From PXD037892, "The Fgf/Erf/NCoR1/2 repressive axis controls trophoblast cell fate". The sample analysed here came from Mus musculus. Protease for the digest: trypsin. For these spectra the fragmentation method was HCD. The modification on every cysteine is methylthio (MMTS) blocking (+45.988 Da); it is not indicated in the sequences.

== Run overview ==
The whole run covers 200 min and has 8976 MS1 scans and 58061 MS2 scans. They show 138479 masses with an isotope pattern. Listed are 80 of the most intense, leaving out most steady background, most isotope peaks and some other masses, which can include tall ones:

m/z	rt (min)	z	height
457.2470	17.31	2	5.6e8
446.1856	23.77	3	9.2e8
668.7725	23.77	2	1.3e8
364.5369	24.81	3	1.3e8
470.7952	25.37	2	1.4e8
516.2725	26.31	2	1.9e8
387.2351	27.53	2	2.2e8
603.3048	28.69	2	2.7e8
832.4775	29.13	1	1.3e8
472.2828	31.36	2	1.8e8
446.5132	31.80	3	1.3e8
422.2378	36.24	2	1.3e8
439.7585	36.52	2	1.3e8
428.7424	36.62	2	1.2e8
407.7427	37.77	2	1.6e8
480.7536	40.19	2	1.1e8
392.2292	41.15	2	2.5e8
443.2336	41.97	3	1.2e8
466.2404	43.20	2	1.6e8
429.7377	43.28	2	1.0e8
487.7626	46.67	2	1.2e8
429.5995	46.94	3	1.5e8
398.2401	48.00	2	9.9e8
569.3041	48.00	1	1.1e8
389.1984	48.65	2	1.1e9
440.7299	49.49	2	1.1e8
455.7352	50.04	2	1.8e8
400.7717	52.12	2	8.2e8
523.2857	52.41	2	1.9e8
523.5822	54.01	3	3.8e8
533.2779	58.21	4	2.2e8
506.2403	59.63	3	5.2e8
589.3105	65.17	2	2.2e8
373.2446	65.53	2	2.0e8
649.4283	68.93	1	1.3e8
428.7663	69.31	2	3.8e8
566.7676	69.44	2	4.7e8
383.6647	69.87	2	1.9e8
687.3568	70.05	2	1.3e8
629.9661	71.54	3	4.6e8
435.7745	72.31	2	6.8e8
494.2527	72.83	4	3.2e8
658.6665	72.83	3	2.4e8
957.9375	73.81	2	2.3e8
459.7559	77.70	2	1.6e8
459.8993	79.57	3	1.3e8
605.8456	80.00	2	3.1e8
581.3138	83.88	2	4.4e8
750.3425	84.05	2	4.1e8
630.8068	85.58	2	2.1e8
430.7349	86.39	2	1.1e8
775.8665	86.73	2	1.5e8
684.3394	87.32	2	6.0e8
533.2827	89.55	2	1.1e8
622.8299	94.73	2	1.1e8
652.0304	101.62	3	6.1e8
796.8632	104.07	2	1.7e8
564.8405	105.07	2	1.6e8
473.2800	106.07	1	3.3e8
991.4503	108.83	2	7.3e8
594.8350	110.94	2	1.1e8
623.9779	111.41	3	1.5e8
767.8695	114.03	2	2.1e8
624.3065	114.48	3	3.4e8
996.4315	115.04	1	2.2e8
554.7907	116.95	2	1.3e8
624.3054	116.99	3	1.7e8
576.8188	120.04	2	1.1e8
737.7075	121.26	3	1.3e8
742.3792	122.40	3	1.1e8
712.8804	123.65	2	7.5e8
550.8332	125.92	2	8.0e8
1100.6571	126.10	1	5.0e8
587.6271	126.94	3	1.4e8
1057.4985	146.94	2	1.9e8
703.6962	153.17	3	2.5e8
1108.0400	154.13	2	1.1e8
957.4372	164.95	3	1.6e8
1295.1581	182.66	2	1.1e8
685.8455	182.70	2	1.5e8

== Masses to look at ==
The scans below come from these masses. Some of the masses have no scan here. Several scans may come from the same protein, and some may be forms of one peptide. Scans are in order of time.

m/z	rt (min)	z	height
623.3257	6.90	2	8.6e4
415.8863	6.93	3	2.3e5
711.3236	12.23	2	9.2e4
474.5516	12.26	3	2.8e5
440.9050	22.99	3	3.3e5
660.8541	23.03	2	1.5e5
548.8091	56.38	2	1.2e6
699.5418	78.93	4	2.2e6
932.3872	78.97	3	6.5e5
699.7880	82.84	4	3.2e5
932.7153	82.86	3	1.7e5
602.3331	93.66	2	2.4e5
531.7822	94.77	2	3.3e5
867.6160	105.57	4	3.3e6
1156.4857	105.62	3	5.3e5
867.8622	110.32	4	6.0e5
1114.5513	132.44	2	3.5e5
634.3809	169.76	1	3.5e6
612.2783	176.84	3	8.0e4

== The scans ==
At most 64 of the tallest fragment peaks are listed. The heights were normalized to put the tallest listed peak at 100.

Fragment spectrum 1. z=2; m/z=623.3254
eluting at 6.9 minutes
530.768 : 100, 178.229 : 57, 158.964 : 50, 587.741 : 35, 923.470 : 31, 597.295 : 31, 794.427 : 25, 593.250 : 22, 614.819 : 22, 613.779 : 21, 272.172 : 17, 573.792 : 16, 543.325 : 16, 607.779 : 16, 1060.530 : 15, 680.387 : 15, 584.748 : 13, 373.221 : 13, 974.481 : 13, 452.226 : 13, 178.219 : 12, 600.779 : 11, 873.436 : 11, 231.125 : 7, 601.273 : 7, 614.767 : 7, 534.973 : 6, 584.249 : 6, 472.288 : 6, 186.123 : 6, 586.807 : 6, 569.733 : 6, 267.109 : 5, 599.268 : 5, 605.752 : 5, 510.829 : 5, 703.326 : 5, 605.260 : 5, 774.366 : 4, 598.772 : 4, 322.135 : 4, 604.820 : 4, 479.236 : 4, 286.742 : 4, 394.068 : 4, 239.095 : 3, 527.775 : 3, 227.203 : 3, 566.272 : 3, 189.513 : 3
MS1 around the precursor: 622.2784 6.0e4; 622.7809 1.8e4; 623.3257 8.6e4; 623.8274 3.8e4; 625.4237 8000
Peak annotations:
y2 +PR 272.172
y3 +T 373.221
y4 +V 472.288
y5 +A 543.325
y6 +H 680.387
y7 +N 794.427
y8 +E 923.470
y9 +H 1060.530
y9^2+ 530.768
b2 +GK 186.123
b4 +HE 452.226
b5 +N 566.272
b6 +H 703.326
b7 +A 774.366
b8 +V 873.436
b9 +T 974.481
b9-NH3^2+ 479.236
parent-NH3^2+ 614.819
HE internal 267.109
Peptide call: GKHENHAVTPR, 99%
From: Activating signal cointegrator 1 complex subunit 3 (Ascc3, E9PZJ8)

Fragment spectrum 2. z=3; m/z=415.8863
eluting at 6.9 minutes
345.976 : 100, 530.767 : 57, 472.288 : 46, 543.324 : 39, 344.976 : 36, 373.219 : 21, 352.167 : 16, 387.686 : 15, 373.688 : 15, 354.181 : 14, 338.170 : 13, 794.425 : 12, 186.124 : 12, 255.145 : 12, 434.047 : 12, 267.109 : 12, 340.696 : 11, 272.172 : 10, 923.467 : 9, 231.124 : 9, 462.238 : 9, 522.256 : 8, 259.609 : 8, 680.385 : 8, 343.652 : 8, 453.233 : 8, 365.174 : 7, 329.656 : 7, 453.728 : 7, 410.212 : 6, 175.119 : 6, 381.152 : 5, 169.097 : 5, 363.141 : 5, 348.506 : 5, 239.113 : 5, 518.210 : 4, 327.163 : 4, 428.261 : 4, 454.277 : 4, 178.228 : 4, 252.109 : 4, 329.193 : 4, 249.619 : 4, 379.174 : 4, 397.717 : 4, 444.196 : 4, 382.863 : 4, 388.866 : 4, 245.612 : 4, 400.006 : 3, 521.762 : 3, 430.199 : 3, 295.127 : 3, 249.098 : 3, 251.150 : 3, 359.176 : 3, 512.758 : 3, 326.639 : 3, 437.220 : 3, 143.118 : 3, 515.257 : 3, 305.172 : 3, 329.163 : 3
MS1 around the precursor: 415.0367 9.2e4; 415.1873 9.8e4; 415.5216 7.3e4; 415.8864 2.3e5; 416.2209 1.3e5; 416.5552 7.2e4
The same neutral mass as scan 1, at another charge and at about the same time. Shared peaks include that scan's y2, y3, y4, y5, y6, y7, y8 and y9^2+.
Peak annotations:
y1 +R 175.119
y2 +P 272.172
y3 +T 373.219
y4 +V 472.288
y5 +A 543.324
y6 +H 680.385
y6^2+ 340.696
y7 +N 794.425
y7^2+ 397.717
y8 +E 923.467
y8^2+ 462.238
y9^2+ +H 530.767
y9^3+ 354.181
b2 +GK 186.124
b6^2+ 352.167
b7^2+ +A 387.686
b8^2+ +V 437.220
y2-NH3 255.145
y4-H2O 454.277
y8-H2O^2+ 453.233
y8-NH3^2+ 453.728
y9-H2O^2+ 521.762
y9-NH3^2+ 522.256
b2-NH3 169.097
b3-H2O 305.172
b6-NH3^2+ 343.652
b7-NH3^2+ 379.174
parent-NH3^3+ 410.212
HE-CO internal 239.113
HE-H2O internal 249.098
NH internal 252.109
HE internal 267.109
HEN-H2O internal 363.141
HEN internal 381.152
HENH internal 518.210
Peptide call: GKHENHAVTPR, 99%
From: Activating signal cointegrator 1 complex subunit 3 (Ascc3, E9PZJ8)

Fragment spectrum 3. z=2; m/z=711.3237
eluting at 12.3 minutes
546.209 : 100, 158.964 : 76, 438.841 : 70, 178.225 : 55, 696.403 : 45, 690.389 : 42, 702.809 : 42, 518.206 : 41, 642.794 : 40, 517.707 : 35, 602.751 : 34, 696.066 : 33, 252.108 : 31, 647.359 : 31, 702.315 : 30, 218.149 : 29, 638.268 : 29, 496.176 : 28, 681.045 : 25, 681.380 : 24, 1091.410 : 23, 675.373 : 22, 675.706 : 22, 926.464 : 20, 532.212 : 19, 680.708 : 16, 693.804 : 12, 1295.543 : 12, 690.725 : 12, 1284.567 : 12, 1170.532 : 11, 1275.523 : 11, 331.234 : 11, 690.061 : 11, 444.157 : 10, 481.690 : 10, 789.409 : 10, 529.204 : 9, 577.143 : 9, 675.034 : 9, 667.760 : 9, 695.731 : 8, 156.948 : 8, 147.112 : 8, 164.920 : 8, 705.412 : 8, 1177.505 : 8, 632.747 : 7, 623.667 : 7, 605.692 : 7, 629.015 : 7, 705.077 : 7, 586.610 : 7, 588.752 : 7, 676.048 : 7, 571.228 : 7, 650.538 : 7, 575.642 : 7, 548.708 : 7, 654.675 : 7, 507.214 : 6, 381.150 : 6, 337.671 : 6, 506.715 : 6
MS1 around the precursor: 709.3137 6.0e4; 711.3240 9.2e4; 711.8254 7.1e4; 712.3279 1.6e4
Peak annotations:
y1 +K 147.112
y2 +A 218.149
y3 +L 331.234
y7 789.409
y8 +H 926.464
y10 +ED 1170.532
y11 +N 1284.567
y11^2+ 642.794
b2 +HN 252.108
b3 +E 381.150
b4 +D 496.176
b8^2+ 481.690
b9 +E 1091.410
b9^2+ 546.209
b10^2+ +L 602.751
b11 +A 1275.523
b11^2+ 638.268
parent-H2O^2+ 702.315
parent-NH3^2+ 702.809
Peptide call: HNEDHTNNELAK, 99%
From: Activating signal cointegrator 1 complex subunit 3 (Ascc3, E9PZJ8)

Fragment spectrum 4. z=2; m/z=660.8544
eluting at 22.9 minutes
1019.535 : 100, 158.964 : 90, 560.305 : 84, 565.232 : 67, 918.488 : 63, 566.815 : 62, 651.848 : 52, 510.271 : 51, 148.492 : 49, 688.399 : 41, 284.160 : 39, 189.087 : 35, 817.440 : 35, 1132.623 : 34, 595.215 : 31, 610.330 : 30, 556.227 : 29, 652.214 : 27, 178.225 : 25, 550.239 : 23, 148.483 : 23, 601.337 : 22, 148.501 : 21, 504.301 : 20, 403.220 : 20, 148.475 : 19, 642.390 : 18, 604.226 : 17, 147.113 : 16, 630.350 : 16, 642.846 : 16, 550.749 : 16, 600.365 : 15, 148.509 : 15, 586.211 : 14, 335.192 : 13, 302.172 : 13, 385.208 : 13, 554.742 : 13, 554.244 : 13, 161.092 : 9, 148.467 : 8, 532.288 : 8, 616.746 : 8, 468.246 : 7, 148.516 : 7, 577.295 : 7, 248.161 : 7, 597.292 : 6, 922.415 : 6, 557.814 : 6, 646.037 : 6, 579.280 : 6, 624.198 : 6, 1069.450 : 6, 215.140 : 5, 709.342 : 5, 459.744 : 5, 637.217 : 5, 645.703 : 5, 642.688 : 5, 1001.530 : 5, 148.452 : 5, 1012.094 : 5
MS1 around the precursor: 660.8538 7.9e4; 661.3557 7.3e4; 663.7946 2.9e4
Peak annotations:
y1 +K 147.113
y2 +T 248.161
y3 +S 335.192
y5 +PQ 560.305
y6 +K 688.399
y7 +E 817.440
y8 +T 918.488
y8^2+ 459.744
y9 +T 1019.535
y9^2+ 510.271
y10 +L 1132.623
y10^2+ 566.815
y11^2+ +S 610.330
b2 +TS 189.087
b3 +L 302.172
b4 +T 403.220
y9-H2O 1001.530
y10-H2O^2+ 557.814
b3-H2O 284.160
b4-H2O 385.208
a2 161.092
parent-H2O^2+ 651.848
LT internal 215.140
Peptide call: TSLTTEKPQSTK, 99%
From: ATPase family AAA domain-containing protein 5 (Atad5, Q4QY64)

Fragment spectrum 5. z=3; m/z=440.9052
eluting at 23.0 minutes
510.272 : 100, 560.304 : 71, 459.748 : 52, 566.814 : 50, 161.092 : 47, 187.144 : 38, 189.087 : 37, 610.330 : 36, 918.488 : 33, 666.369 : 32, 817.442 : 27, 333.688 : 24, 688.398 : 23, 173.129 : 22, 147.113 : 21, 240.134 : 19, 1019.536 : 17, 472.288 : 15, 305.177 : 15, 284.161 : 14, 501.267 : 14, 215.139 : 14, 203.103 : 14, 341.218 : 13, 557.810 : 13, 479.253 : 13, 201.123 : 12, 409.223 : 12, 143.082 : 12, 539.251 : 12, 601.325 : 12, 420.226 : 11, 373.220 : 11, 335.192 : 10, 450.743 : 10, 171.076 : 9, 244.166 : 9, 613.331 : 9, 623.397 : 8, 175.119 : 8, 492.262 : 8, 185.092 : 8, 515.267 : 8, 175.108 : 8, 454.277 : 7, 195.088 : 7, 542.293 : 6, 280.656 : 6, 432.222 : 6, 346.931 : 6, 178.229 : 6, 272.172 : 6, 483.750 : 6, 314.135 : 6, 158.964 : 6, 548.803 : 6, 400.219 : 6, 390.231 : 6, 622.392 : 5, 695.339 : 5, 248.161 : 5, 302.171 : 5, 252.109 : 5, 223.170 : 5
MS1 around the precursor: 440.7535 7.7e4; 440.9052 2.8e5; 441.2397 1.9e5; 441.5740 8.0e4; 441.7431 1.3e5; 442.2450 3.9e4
The same neutral mass as scan 4, at another charge and at about the same time. Recurring here: scan 4's y6, y7, y8, y8^2+, y9, y9^2+, y10^2+ and y11^2+.
Peak annotations:
y1 +K 147.113
y2 +T 248.161
y3 +S 335.192
y5 +PQ 560.304
y5^2+ 280.656
y6 +K 688.398
y7 +E 817.442
y7^2+ 409.223
y8 +T 918.488
y8^2+ 459.748
y9 +T 1019.536
y9^2+ 510.272
y10^2+ +L 566.814
y11^2+ +S 610.330
b2 +TS 189.087
b3 +L 302.171
y5-H2O 542.293
y7-H2O^2+ 400.219
y8-H2O^2+ 450.743
y9-H2O^2+ 501.267
y10-H2O^2+ 557.810
y11-H2O^2+ 601.325
b2-H2O 171.076
b3-H2O 284.161
a2 161.092
SL-CO internal 173.129
TT-CO internal 175.108
TT-H2O internal 185.092
LT-CO internal 187.144
SL internal 201.123
TT internal 203.103
LT internal 215.139
Peptide call: TSLTTEKPQSTK, 99%
From: ATPase family AAA domain-containing protein 5 (Atad5, Q4QY64)

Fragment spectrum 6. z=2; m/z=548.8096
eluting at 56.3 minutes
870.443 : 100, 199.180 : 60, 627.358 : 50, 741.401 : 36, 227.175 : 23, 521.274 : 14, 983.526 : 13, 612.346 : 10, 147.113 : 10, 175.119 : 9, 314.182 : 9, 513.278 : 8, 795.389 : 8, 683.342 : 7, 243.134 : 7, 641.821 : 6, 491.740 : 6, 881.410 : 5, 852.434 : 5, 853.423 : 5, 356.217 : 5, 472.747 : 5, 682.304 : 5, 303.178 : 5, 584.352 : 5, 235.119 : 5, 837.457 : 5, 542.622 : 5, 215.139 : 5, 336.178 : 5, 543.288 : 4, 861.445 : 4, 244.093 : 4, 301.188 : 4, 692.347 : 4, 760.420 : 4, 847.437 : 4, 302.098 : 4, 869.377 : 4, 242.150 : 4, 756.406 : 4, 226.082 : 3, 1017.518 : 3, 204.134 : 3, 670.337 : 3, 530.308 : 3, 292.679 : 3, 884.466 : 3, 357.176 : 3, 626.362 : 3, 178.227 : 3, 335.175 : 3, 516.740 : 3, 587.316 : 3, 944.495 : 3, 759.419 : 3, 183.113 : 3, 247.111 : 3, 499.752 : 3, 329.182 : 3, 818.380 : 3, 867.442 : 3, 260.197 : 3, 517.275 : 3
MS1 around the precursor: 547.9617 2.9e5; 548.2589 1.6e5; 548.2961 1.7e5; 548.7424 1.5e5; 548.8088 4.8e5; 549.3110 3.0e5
Peak annotations:
y1 +R 175.119
y2 +Q 303.178
y4 +NI 530.308
y5 +P 627.358
y5^2+ 314.182
y6 +N 741.401
y7 +E 870.443
y8 +I 983.526
b2 +II 227.175
b3 +E 356.217
y4-NH3 513.278
y7-H2O 852.434
y7-NH3 853.423
a2 199.180
IE-CO internal 215.139
EN-H2O internal 226.082
IQ internal 242.150
IE internal 243.134
EN internal 244.093
IEN internal 357.176
Peptide call: IIENPNIQR, 99%
From: ATPase family AAA domain-containing protein 5 (Atad5, Q4QY64)

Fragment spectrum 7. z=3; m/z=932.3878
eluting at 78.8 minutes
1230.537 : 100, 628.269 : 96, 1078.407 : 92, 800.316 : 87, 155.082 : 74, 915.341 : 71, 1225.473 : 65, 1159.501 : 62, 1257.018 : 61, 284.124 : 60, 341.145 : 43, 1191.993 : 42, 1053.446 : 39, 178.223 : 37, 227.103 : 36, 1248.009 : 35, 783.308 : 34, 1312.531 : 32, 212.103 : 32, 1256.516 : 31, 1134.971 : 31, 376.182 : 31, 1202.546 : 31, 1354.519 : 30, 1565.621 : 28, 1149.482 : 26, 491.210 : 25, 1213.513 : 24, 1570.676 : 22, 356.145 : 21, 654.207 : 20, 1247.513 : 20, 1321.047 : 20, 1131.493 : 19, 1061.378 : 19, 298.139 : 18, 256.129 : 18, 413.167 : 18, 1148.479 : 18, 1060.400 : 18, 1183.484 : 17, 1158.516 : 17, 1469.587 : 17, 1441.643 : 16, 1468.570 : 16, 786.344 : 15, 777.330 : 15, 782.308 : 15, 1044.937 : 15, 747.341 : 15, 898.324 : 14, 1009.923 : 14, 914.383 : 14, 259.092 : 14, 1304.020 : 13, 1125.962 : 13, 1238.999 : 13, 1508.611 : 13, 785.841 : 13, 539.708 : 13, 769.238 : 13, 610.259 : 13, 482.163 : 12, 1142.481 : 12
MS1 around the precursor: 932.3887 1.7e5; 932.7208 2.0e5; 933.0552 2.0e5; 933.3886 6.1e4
Peak annotations:
y3 +NDK 376.182
y4 +D 491.210
y5 +H 628.269
y7 +GD 800.316
y8 +D 915.341
y9 +Y 1078.407
y9^2+ 539.708
y10 +F 1225.473
y11 +E 1354.519
y12 +N 1468.570
y13 +P 1565.621
y13^2+ 783.308
y17^2+ 1009.923
y18^2+ +S 1053.446
y19^2+ +Y 1134.971
y20^2+ +N 1191.993
y21^2+ +E 1256.516
y22^2+ +E 1321.047
b2 +GP 155.082
b3 +E 284.124
b4 +E 413.167
b10 1159.501
b11 +A 1230.537
b13 +PN 1441.643
b14 +E 1570.676
b14^2+ 785.841
y5-H2O 610.259
y7-H2O 782.308
y8-NH3 898.324
y9-H2O 1060.400
y9-NH3 1061.378
y18-NH3^2+ 1044.937
y19-H2O^2+ 1125.962
y20-NH3^2+ 1183.484
y21-H2O^2+ 1247.513
y21-NH3^2+ 1248.009
y22-NH3^2+ 1312.531
b10-NH3 1142.481
b11-NH3 1213.513
b14-NH3^2+ 777.330
a3 256.129
a11 1202.546
PN internal 212.103
PE internal 227.103
EE internal 259.092
PEA internal 298.139
PNE internal 341.145
PEE internal 356.145
DHDN internal 482.163
b14^2+ M+1 786.344
y21^2+ M+1 1257.018
Peptide call: GPEENYSRPEAPNEFYDGDHDNDK, 99%
From: Histone deacetylase 3 (Hdac3, O88895)

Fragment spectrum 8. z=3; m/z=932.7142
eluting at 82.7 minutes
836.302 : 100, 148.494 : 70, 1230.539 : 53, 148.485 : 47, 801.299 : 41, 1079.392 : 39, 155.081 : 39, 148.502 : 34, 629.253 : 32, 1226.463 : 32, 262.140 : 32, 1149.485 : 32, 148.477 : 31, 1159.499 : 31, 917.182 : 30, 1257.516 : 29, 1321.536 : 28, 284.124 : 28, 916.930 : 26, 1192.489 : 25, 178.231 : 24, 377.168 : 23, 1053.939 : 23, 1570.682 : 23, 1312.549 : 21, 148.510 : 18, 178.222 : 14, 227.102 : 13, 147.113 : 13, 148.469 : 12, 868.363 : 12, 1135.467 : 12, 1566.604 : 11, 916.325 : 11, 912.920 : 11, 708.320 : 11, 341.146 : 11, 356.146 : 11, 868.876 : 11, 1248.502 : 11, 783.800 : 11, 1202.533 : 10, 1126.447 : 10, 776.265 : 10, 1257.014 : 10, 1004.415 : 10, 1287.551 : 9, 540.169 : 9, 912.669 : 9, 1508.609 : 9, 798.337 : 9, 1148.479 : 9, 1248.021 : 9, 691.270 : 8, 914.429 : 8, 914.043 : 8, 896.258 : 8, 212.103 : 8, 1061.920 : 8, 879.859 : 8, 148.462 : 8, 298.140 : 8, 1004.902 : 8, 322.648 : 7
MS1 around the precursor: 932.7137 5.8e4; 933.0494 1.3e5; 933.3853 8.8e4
Relative to scan 7, the neutral mass is about 0.98 Da heavier. The peaks in common include scan 7's b2, b3, b10, b11 and b14. Moved by the same mass: that scan's y3 to 377.168, y5 to 629.253, y7 to 801.299, y8 to 916.325, y9 to 1079.392.
Peak annotations:
y1 +K 147.113
y2 +D 262.140
y3 +N[+0.9840] 377.168
y5 +HD 629.253
y7 +GD 801.299
y8 +D 916.325
y9 +Y 1079.392
y10 +F 1226.463
y13 +PNE 1566.604
y13^2+ 783.800
y18^2+ 1053.939
y19^2+ +Y 1135.467
y20^2+ +N 1192.489
y21^2+ +E 1257.014
y22^2+ +E 1321.536
b2 +GP 155.081
b3 +E 284.124
b10 1159.499
b11 +A 1230.539
b14 +PNE 1570.682
y19-H2O^2+ 1126.447
y21-H2O^2+ 1248.021
y21-NH3^2+ 1248.502
PN internal 212.103
PE internal 227.102
PEA internal 298.140
PNE internal 341.146
PEE internal 356.146
y21^2+ M+1 1257.516
Peptide call: GPEENYSRPEAPNEFYDGDHDN[+0.9840]DK, 99%
From: Histone deacetylase 3 (Hdac3, O88895)

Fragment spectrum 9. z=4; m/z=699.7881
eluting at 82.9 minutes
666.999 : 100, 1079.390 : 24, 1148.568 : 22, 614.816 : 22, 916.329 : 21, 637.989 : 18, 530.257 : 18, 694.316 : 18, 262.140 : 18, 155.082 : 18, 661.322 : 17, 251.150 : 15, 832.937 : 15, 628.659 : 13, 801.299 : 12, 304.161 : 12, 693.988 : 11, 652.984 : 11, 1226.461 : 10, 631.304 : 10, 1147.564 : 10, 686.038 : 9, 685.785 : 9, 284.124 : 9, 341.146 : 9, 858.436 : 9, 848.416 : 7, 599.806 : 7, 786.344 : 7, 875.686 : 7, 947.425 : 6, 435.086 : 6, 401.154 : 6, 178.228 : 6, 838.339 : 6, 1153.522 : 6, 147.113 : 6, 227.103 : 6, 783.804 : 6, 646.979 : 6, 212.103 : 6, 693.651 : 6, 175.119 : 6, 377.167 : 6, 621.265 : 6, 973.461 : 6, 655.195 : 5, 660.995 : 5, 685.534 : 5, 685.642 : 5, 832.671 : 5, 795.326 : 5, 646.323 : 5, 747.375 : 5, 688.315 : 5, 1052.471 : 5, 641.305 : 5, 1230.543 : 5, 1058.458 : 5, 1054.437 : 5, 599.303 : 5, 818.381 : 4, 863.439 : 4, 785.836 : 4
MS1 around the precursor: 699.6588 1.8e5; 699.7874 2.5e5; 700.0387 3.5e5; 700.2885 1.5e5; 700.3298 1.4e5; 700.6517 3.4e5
Same neutral mass as scan 8, in a different charge state and at about the same time. The peaks in common include that scan's y1, y2, y3, y7, y8, y9, y10 and y13^2+.
Peak annotations:
y1 +K 147.113
y2 +D 262.140
y3 +N[+0.9840] 377.167
y7 801.299
y7^2+ 401.154
y8 +D 916.329
y9 +Y 1079.390
y10 +F 1226.461
y13^2+ +PNE 783.804
y20^3+ 795.326
y21^3+ +E 838.339
y23^4+ +PE 685.534
b2 +GP 155.082
b3 +E 284.124
b11 1230.543
b14^2+ +PNE 785.836
PNE internal 341.146
y23^4+ M+1 685.785
y23^4+ M+2 686.038
b14^2+ M+1 786.344
Peptide call: GPEENYSRPEAPNEFYDGDHDN[+0.9840]DK, 90%
From: Histone deacetylase 3 (Hdac3, O88895)

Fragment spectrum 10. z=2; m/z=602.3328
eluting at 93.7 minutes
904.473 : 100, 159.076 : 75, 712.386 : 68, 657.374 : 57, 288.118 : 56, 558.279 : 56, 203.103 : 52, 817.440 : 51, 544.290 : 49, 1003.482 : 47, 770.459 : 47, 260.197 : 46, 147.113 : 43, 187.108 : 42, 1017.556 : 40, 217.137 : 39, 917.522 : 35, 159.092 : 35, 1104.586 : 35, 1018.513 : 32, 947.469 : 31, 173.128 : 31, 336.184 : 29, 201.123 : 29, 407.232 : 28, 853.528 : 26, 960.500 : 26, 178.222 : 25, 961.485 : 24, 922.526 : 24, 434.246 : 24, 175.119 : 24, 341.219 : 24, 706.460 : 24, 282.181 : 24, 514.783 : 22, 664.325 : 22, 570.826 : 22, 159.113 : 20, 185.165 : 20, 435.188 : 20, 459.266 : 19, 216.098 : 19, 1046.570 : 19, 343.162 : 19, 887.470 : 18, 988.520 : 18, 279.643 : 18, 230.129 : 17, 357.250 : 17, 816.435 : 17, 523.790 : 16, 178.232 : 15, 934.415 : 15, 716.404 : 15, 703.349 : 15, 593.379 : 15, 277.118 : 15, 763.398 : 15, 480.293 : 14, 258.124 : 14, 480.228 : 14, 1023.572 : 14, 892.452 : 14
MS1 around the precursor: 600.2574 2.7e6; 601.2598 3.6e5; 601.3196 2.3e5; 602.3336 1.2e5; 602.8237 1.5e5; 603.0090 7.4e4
Peak annotations:
y1 +K 147.113
y2 +I 260.197
y7 817.440
y8 +S 904.473
y9 +L 1017.556
y10 +S 1104.586
b2 +VS 187.108
y10-NH3^2+ 544.290
b3-H2O 282.181
a2 159.113
LND internal 343.162
Peptide call: VSLSSQLNDIK, 99%
From: ATPase family AAA domain-containing protein 5 (Atad5, Q4QY64)

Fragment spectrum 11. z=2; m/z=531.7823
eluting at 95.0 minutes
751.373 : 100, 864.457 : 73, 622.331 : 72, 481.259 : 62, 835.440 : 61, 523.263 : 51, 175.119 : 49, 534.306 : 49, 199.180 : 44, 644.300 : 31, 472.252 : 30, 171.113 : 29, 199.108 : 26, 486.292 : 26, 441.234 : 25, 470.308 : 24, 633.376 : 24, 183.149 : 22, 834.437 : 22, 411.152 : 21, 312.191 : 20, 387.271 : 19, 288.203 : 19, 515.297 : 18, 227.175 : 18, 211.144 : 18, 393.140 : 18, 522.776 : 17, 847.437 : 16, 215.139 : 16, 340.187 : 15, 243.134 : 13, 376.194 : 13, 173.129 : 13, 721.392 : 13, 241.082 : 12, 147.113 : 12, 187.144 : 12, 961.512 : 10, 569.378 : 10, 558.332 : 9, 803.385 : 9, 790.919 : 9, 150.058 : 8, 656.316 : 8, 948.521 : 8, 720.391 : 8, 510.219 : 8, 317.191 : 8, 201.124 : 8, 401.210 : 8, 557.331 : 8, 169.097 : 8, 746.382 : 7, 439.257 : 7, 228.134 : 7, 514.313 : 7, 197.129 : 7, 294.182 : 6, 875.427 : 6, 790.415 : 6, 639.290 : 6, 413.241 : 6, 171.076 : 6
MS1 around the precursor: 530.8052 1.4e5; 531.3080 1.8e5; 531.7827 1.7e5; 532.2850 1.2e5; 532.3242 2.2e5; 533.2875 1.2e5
Peak annotations:
y1 +R 175.119
y3 +SN 376.194
y4 +F 523.263
y5 +V 622.331
y6 +E 751.373
y7 +L 864.457
y8 +P 961.512
y8^2+ 481.259
b2 +TP 199.108
b3 +L 312.191
b4 +E 441.234
y7-NH3 847.437
y8-H2O^2+ 472.252
b3-H2O 294.182
a2 171.113
a4 413.241
parent-H2O^2+ 522.776
PL-CO internal 183.149
PL internal 211.144
LE-CO internal 215.139
LE internal 243.134
PLE internal 340.187
PLEV internal 439.257
Peptide call: TPLEVFSNR, 99%
From: ATPase family AAA domain-containing protein 5 (Atad5, Q4QY64)
Another precursor seems to contribute: LLNYAPLEK, charge 2, m/z 530.81; its peaks: y1 147.113, b2 227.175, y4 486.292, y5 557.331, y6 720.391, y7 834.437

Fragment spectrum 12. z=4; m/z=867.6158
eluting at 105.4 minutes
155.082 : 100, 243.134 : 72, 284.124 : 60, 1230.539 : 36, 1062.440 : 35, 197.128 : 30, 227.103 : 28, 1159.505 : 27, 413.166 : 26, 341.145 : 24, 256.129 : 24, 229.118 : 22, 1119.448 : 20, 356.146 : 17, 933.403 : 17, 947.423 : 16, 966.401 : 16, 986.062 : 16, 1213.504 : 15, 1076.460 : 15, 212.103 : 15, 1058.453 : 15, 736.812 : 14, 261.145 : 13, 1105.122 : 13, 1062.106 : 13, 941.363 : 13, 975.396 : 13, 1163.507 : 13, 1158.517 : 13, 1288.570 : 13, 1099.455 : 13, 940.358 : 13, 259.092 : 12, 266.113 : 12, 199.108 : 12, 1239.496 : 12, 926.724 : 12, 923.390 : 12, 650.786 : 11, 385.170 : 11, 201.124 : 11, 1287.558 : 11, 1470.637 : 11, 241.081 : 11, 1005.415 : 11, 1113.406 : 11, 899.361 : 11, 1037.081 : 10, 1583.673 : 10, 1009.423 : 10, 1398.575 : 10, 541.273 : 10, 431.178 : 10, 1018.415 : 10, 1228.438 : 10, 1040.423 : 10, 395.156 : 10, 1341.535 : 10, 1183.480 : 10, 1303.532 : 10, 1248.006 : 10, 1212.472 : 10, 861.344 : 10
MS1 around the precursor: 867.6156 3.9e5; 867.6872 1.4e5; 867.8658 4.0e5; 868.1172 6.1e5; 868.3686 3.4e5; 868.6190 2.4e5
Against scan 7, this peptide measures about 672.29 Da heavier. Shared peaks include scan 7's b2, b3, b4, b10 and b11. Shifted by that mass, divided by the ion's charge: that scan's y4 to 1163.507 (y10 here), y13^2+ to 1119.448 (y19^2+ here).
Peak annotations:
y2 +EI 261.145
y10 1163.507
y11^2+ +H 650.786
y13^2+ +GD 736.812
y19^2+ 1119.448
y24^3+ 926.724
y27^3+ +ENY 1062.106
y28^3+ +E 1105.122
b2 +GP 155.082
b3 +E 284.124
b4 +E 413.166
b8 933.403
b10 +PE 1159.505
b11 +A 1230.539
y2-H2O 243.134
y12-NH3 1398.575
y27-H2O^2+ 1583.673
b3-H2O 266.113
b4-H2O 395.156
b11-NH3 1213.504
b18-NH3^2+ 1018.415
a3 256.129
a4 385.170
PE-CO internal 199.108
VE-CO internal 201.124
PN internal 212.103
PE internal 227.103
VE internal 229.118
EE-H2O internal 241.081
EE internal 259.092
PNE internal 341.145
PEE internal 356.146
ESDV internal 431.178
y27^3+ M+1 1062.440
Peptide call: GPEENYSRPEAPNEFYDGDHDNDKESDVEI, 90%
From: Histone deacetylase 3 (Hdac3, O88895)

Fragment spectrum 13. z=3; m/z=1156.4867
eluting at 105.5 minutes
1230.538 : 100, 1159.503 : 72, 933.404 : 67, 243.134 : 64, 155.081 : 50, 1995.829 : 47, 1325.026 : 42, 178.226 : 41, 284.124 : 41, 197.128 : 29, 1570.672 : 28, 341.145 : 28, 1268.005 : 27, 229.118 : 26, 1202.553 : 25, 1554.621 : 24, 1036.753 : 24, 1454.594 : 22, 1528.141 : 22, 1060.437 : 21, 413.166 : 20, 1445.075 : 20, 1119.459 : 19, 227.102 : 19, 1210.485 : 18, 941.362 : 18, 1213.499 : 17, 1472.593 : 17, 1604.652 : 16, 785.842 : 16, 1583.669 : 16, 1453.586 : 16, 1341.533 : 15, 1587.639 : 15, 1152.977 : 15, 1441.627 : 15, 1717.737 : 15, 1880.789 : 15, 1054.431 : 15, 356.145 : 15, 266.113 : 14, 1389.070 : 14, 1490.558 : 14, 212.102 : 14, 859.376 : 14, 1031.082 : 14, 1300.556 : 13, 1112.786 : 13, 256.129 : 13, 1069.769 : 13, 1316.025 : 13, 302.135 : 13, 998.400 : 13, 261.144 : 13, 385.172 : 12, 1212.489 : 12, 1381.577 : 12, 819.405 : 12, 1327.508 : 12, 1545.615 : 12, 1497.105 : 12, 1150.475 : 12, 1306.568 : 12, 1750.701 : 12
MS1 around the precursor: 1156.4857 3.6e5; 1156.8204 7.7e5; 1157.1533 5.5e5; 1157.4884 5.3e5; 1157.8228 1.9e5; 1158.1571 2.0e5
The same neutral mass as scan 12, at another charge and at about the same time. Shared peaks include scan 12's b2, b3, b4, b8, b10, b11, y2 and y19^2+.
Peak annotations:
y2 +EI 261.144
y7 819.405
y11 1300.556
y13 +GD 1472.593
y14 +D 1587.639
y15 +Y 1750.701
y19^2+ 1119.459
y26^2+ 1528.141
b2 +GP 155.081
b3 +E 284.124
b4 +E 413.166
b8 933.404
b10 +PE 1159.503
b11 +A 1230.538
b13 +PN 1441.627
b14 +E 1570.672
b14^2+ 785.842
b15 +F 1717.737
b15^2+ 859.376
b16 +Y 1880.789
b17 +D 1995.829
b20^2+ +GDH 1152.977
b21^2+ +D 1210.485
b23^2+ +ND 1325.026
b24^2+ +K 1389.070
b25^2+ +E 1453.586
b26^2+ +S 1497.105
b27^2+ +D 1554.621
y2-H2O 243.134
y13-H2O 1454.594
y27-H2O^2+ 1583.669
b3-H2O 266.113
b11-NH3 1213.499
b23-H2O^2+ 1316.025
b25-NH3^2+ 1445.075
b27-H2O^2+ 1545.615
a3 256.129
a4 385.172
parent-H2O^3+ 1150.475
PN internal 212.102
PE internal 227.102
VE internal 229.118
SDV internal 302.135
PNE internal 341.145
PEE internal 356.145
Peptide call: GPEENYSRPEAPNEFYDGDHDNDKESDVEI, 99%
From: Histone deacetylase 3 (Hdac3, O88895)

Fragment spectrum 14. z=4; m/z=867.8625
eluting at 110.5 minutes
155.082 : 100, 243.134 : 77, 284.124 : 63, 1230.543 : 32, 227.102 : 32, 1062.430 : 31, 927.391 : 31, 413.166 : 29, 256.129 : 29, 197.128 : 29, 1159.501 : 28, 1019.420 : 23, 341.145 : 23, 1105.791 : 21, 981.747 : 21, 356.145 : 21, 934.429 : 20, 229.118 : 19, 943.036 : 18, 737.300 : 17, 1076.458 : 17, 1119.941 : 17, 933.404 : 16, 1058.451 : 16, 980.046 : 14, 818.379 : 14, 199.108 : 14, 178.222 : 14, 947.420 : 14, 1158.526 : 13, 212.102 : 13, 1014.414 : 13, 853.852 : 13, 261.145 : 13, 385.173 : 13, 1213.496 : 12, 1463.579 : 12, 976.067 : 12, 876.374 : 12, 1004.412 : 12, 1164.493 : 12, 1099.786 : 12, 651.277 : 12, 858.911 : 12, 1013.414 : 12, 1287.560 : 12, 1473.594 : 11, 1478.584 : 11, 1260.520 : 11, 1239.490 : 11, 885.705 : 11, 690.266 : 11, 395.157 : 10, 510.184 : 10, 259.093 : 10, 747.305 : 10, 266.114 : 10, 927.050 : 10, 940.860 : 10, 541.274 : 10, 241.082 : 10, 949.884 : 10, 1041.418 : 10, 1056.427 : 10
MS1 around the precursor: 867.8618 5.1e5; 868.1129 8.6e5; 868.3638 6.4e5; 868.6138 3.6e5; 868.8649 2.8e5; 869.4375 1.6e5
Against scan 13, the neutral mass is about 0.98 Da heavier. The peaks in common include that scan's b2, b3, b4, b8, b10, b11 and y2. Shifted by that mass, divided by the ion's charge: scan 13's y13 to 1473.594, y19^2+ to 1119.941.
Peak annotations:
y2 +EI 261.145
y8 934.429
y10 +DN[+0.9840] 1164.493
y11^2+ +H 651.277
y13 +GD 1473.594
y13^2+ 737.300
y16^2+ +FYD 949.884
y17^2+ +E 1014.414
y19^2+ +PN 1119.941
y24^3+ 927.050
y26^3+ +NY 1019.420
y27^3+ +E 1062.430
b2 +GP 155.082
b3 +E 284.124
b4 +E 413.166
b6 +NY 690.266
b8 +SR 933.404
b10 +PE 1159.501
b11 +A 1230.543
y2-H2O 243.134
y16-H2O^2+ 940.860
b3-H2O 266.114
b4-H2O 395.157
b5-NH3 510.184
b9-NH3 1013.414
b11-NH3 1213.496
a3 256.129
a4 385.173
PE-CO internal 199.108
PN internal 212.102
PE internal 227.102
VE internal 229.118
EE-H2O internal 241.082
EE internal 259.093
PNE internal 341.145
PEE internal 356.145
y24^3+ M+1 927.391
Peptide call: GPEENYSRPEAPNEFYDGDHDN[+0.9840]DKESDVEI, 85%
From: Histone deacetylase 3 (Hdac3, O88895)

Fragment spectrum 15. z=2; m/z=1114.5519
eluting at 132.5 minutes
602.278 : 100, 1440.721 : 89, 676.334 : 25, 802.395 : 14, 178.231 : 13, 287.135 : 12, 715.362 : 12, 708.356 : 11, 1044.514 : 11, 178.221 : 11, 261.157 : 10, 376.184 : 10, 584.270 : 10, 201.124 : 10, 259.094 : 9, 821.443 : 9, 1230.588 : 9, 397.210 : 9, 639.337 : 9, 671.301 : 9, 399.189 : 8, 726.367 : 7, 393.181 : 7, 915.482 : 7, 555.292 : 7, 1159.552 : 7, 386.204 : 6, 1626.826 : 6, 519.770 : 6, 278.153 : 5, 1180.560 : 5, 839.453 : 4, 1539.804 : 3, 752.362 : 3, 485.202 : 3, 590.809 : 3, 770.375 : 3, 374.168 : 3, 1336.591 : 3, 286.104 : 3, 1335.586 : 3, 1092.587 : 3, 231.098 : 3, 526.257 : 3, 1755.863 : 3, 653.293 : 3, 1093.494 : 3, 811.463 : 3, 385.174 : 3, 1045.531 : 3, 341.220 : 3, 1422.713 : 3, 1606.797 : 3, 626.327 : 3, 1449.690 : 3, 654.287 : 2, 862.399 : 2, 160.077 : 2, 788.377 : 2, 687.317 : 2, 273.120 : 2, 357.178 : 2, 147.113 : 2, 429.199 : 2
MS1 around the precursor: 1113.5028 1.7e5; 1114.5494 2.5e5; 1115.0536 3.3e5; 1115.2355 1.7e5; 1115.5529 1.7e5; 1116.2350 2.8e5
Peak annotations:
y1 +K 147.113
y3 +GG 261.157
y4 +D 376.184
y7 +LPE 715.362
y8 +S 802.395
y9 +L 915.482
y10 +E 1044.514
y11 +D 1159.552
y12 +A 1230.588
y14 +PL 1440.721
y15 +V 1539.804
y17 +ES 1755.863
b2 +VT 201.124
b4 +GQ 386.204
b6 +SE 602.278
b8 +SV 788.377
b16 1626.826
y14-H2O 1422.713
b6-H2O 584.270
b7-H2O 671.301
b8-H2O 770.375
GQS internal 273.120
TGQ internal 287.135
TGQS internal 374.168
PLAD internal 397.210
LADE internal 429.199
PLADEL internal 639.337
Peptide call: VTGQSESVPLADELSLPEDGGK, 99%
From: ATPase family AAA domain-containing protein 5 (Atad5, Q4QY64)

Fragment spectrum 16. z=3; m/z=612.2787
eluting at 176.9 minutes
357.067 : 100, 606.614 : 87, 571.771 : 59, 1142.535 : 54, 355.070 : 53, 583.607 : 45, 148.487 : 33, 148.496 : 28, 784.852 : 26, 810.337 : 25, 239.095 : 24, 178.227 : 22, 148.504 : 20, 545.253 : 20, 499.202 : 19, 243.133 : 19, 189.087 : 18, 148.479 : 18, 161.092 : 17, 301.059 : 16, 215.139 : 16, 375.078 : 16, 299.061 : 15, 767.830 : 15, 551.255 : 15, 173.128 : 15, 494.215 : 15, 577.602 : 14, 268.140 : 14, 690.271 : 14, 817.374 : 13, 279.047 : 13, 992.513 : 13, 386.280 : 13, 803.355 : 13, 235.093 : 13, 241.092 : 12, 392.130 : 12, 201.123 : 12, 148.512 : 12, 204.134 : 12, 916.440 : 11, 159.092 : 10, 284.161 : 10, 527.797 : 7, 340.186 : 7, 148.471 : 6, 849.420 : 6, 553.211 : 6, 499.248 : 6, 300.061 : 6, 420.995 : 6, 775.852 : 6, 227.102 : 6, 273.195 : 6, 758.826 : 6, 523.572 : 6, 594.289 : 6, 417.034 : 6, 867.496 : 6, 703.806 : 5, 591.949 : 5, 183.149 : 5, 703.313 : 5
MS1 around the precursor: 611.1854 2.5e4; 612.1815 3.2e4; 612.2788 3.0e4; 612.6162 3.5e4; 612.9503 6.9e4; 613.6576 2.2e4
Peak annotations:
y2 +GK 204.134
y5 +ACE 553.211
y6 +H 690.271
y7 +I 803.355
y8 +L 916.440
y10 +PE 1142.535
y10^2+ 571.771
b2 +TS 189.087
y13-NH3^2+ 758.826
b3-H2O 284.161
a2 161.092
LPE internal 340.186
IEC internal 392.130
Peptide call: TSIECLPELIHACEGK, 90%
From: Activating signal cointegrator 1 complex subunit 3 (Ascc3, E9PZJ8)

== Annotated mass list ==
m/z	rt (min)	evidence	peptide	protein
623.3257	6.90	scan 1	GKHENHAVTPR	Ascc3
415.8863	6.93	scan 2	GKHENHAVTPR	Ascc3
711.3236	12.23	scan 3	HNEDHTNNELAK	Ascc3
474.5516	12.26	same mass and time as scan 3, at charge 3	HNEDHTNNELAK	Ascc3
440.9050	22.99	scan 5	TSLTTEKPQSTK	Atad5
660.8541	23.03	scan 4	TSLTTEKPQSTK	Atad5
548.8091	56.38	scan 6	IIENPNIQR	Atad5
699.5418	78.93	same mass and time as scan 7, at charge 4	GPEENYSRPEAPNEFYDGDHDNDK	Hdac3
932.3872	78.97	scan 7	GPEENYSRPEAPNEFYDGDHDNDK	Hdac3
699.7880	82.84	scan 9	GPEENYSRPEAPNEFYDGDHDN[+0.9840]DK	Hdac3
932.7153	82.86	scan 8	GPEENYSRPEAPNEFYDGDHDN[+0.9840]DK	Hdac3
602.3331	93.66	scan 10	VSLSSQLNDIK	Atad5
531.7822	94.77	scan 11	TPLEVFSNR	Atad5
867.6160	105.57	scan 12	GPEENYSRPEAPNEFYDGDHDNDKESDVEI	Hdac3
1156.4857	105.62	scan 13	GPEENYSRPEAPNEFYDGDHDNDKESDVEI	Hdac3
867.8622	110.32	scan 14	GPEENYSRPEAPNEFYDGDHDN[+0.9840]DKESDVEI	Hdac3
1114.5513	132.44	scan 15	VTGQSESVPLADELSLPEDGGK	Atad5
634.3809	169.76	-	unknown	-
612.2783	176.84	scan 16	TSIECLPELIHACEGK	Ascc3

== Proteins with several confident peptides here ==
- Scans 1, 2, 3 and 16: 3 peptides of Activating signal cointegrator 1 complex subunit 3 (Ascc3, E9PZJ8). These scans cover residues 1863-1874, 1992-2007 and 2097-2107 of its 2198 residues.
- Scans 4, 5, 6, 10, 11 and 15: 5 peptides of ATPase family AAA domain-containing protein 5 (Atad5, Q4QY64). These scans cover residues 69-80, 100-108, 117-127, 209-230 and 441-449 of its 1826 residues.
- Scans 7, 8, 9, 12, 13 and 14: 2 peptides of Histone deacetylase 3 (Hdac3, O88895). These scans cover residues 399-428 of its 428 residues.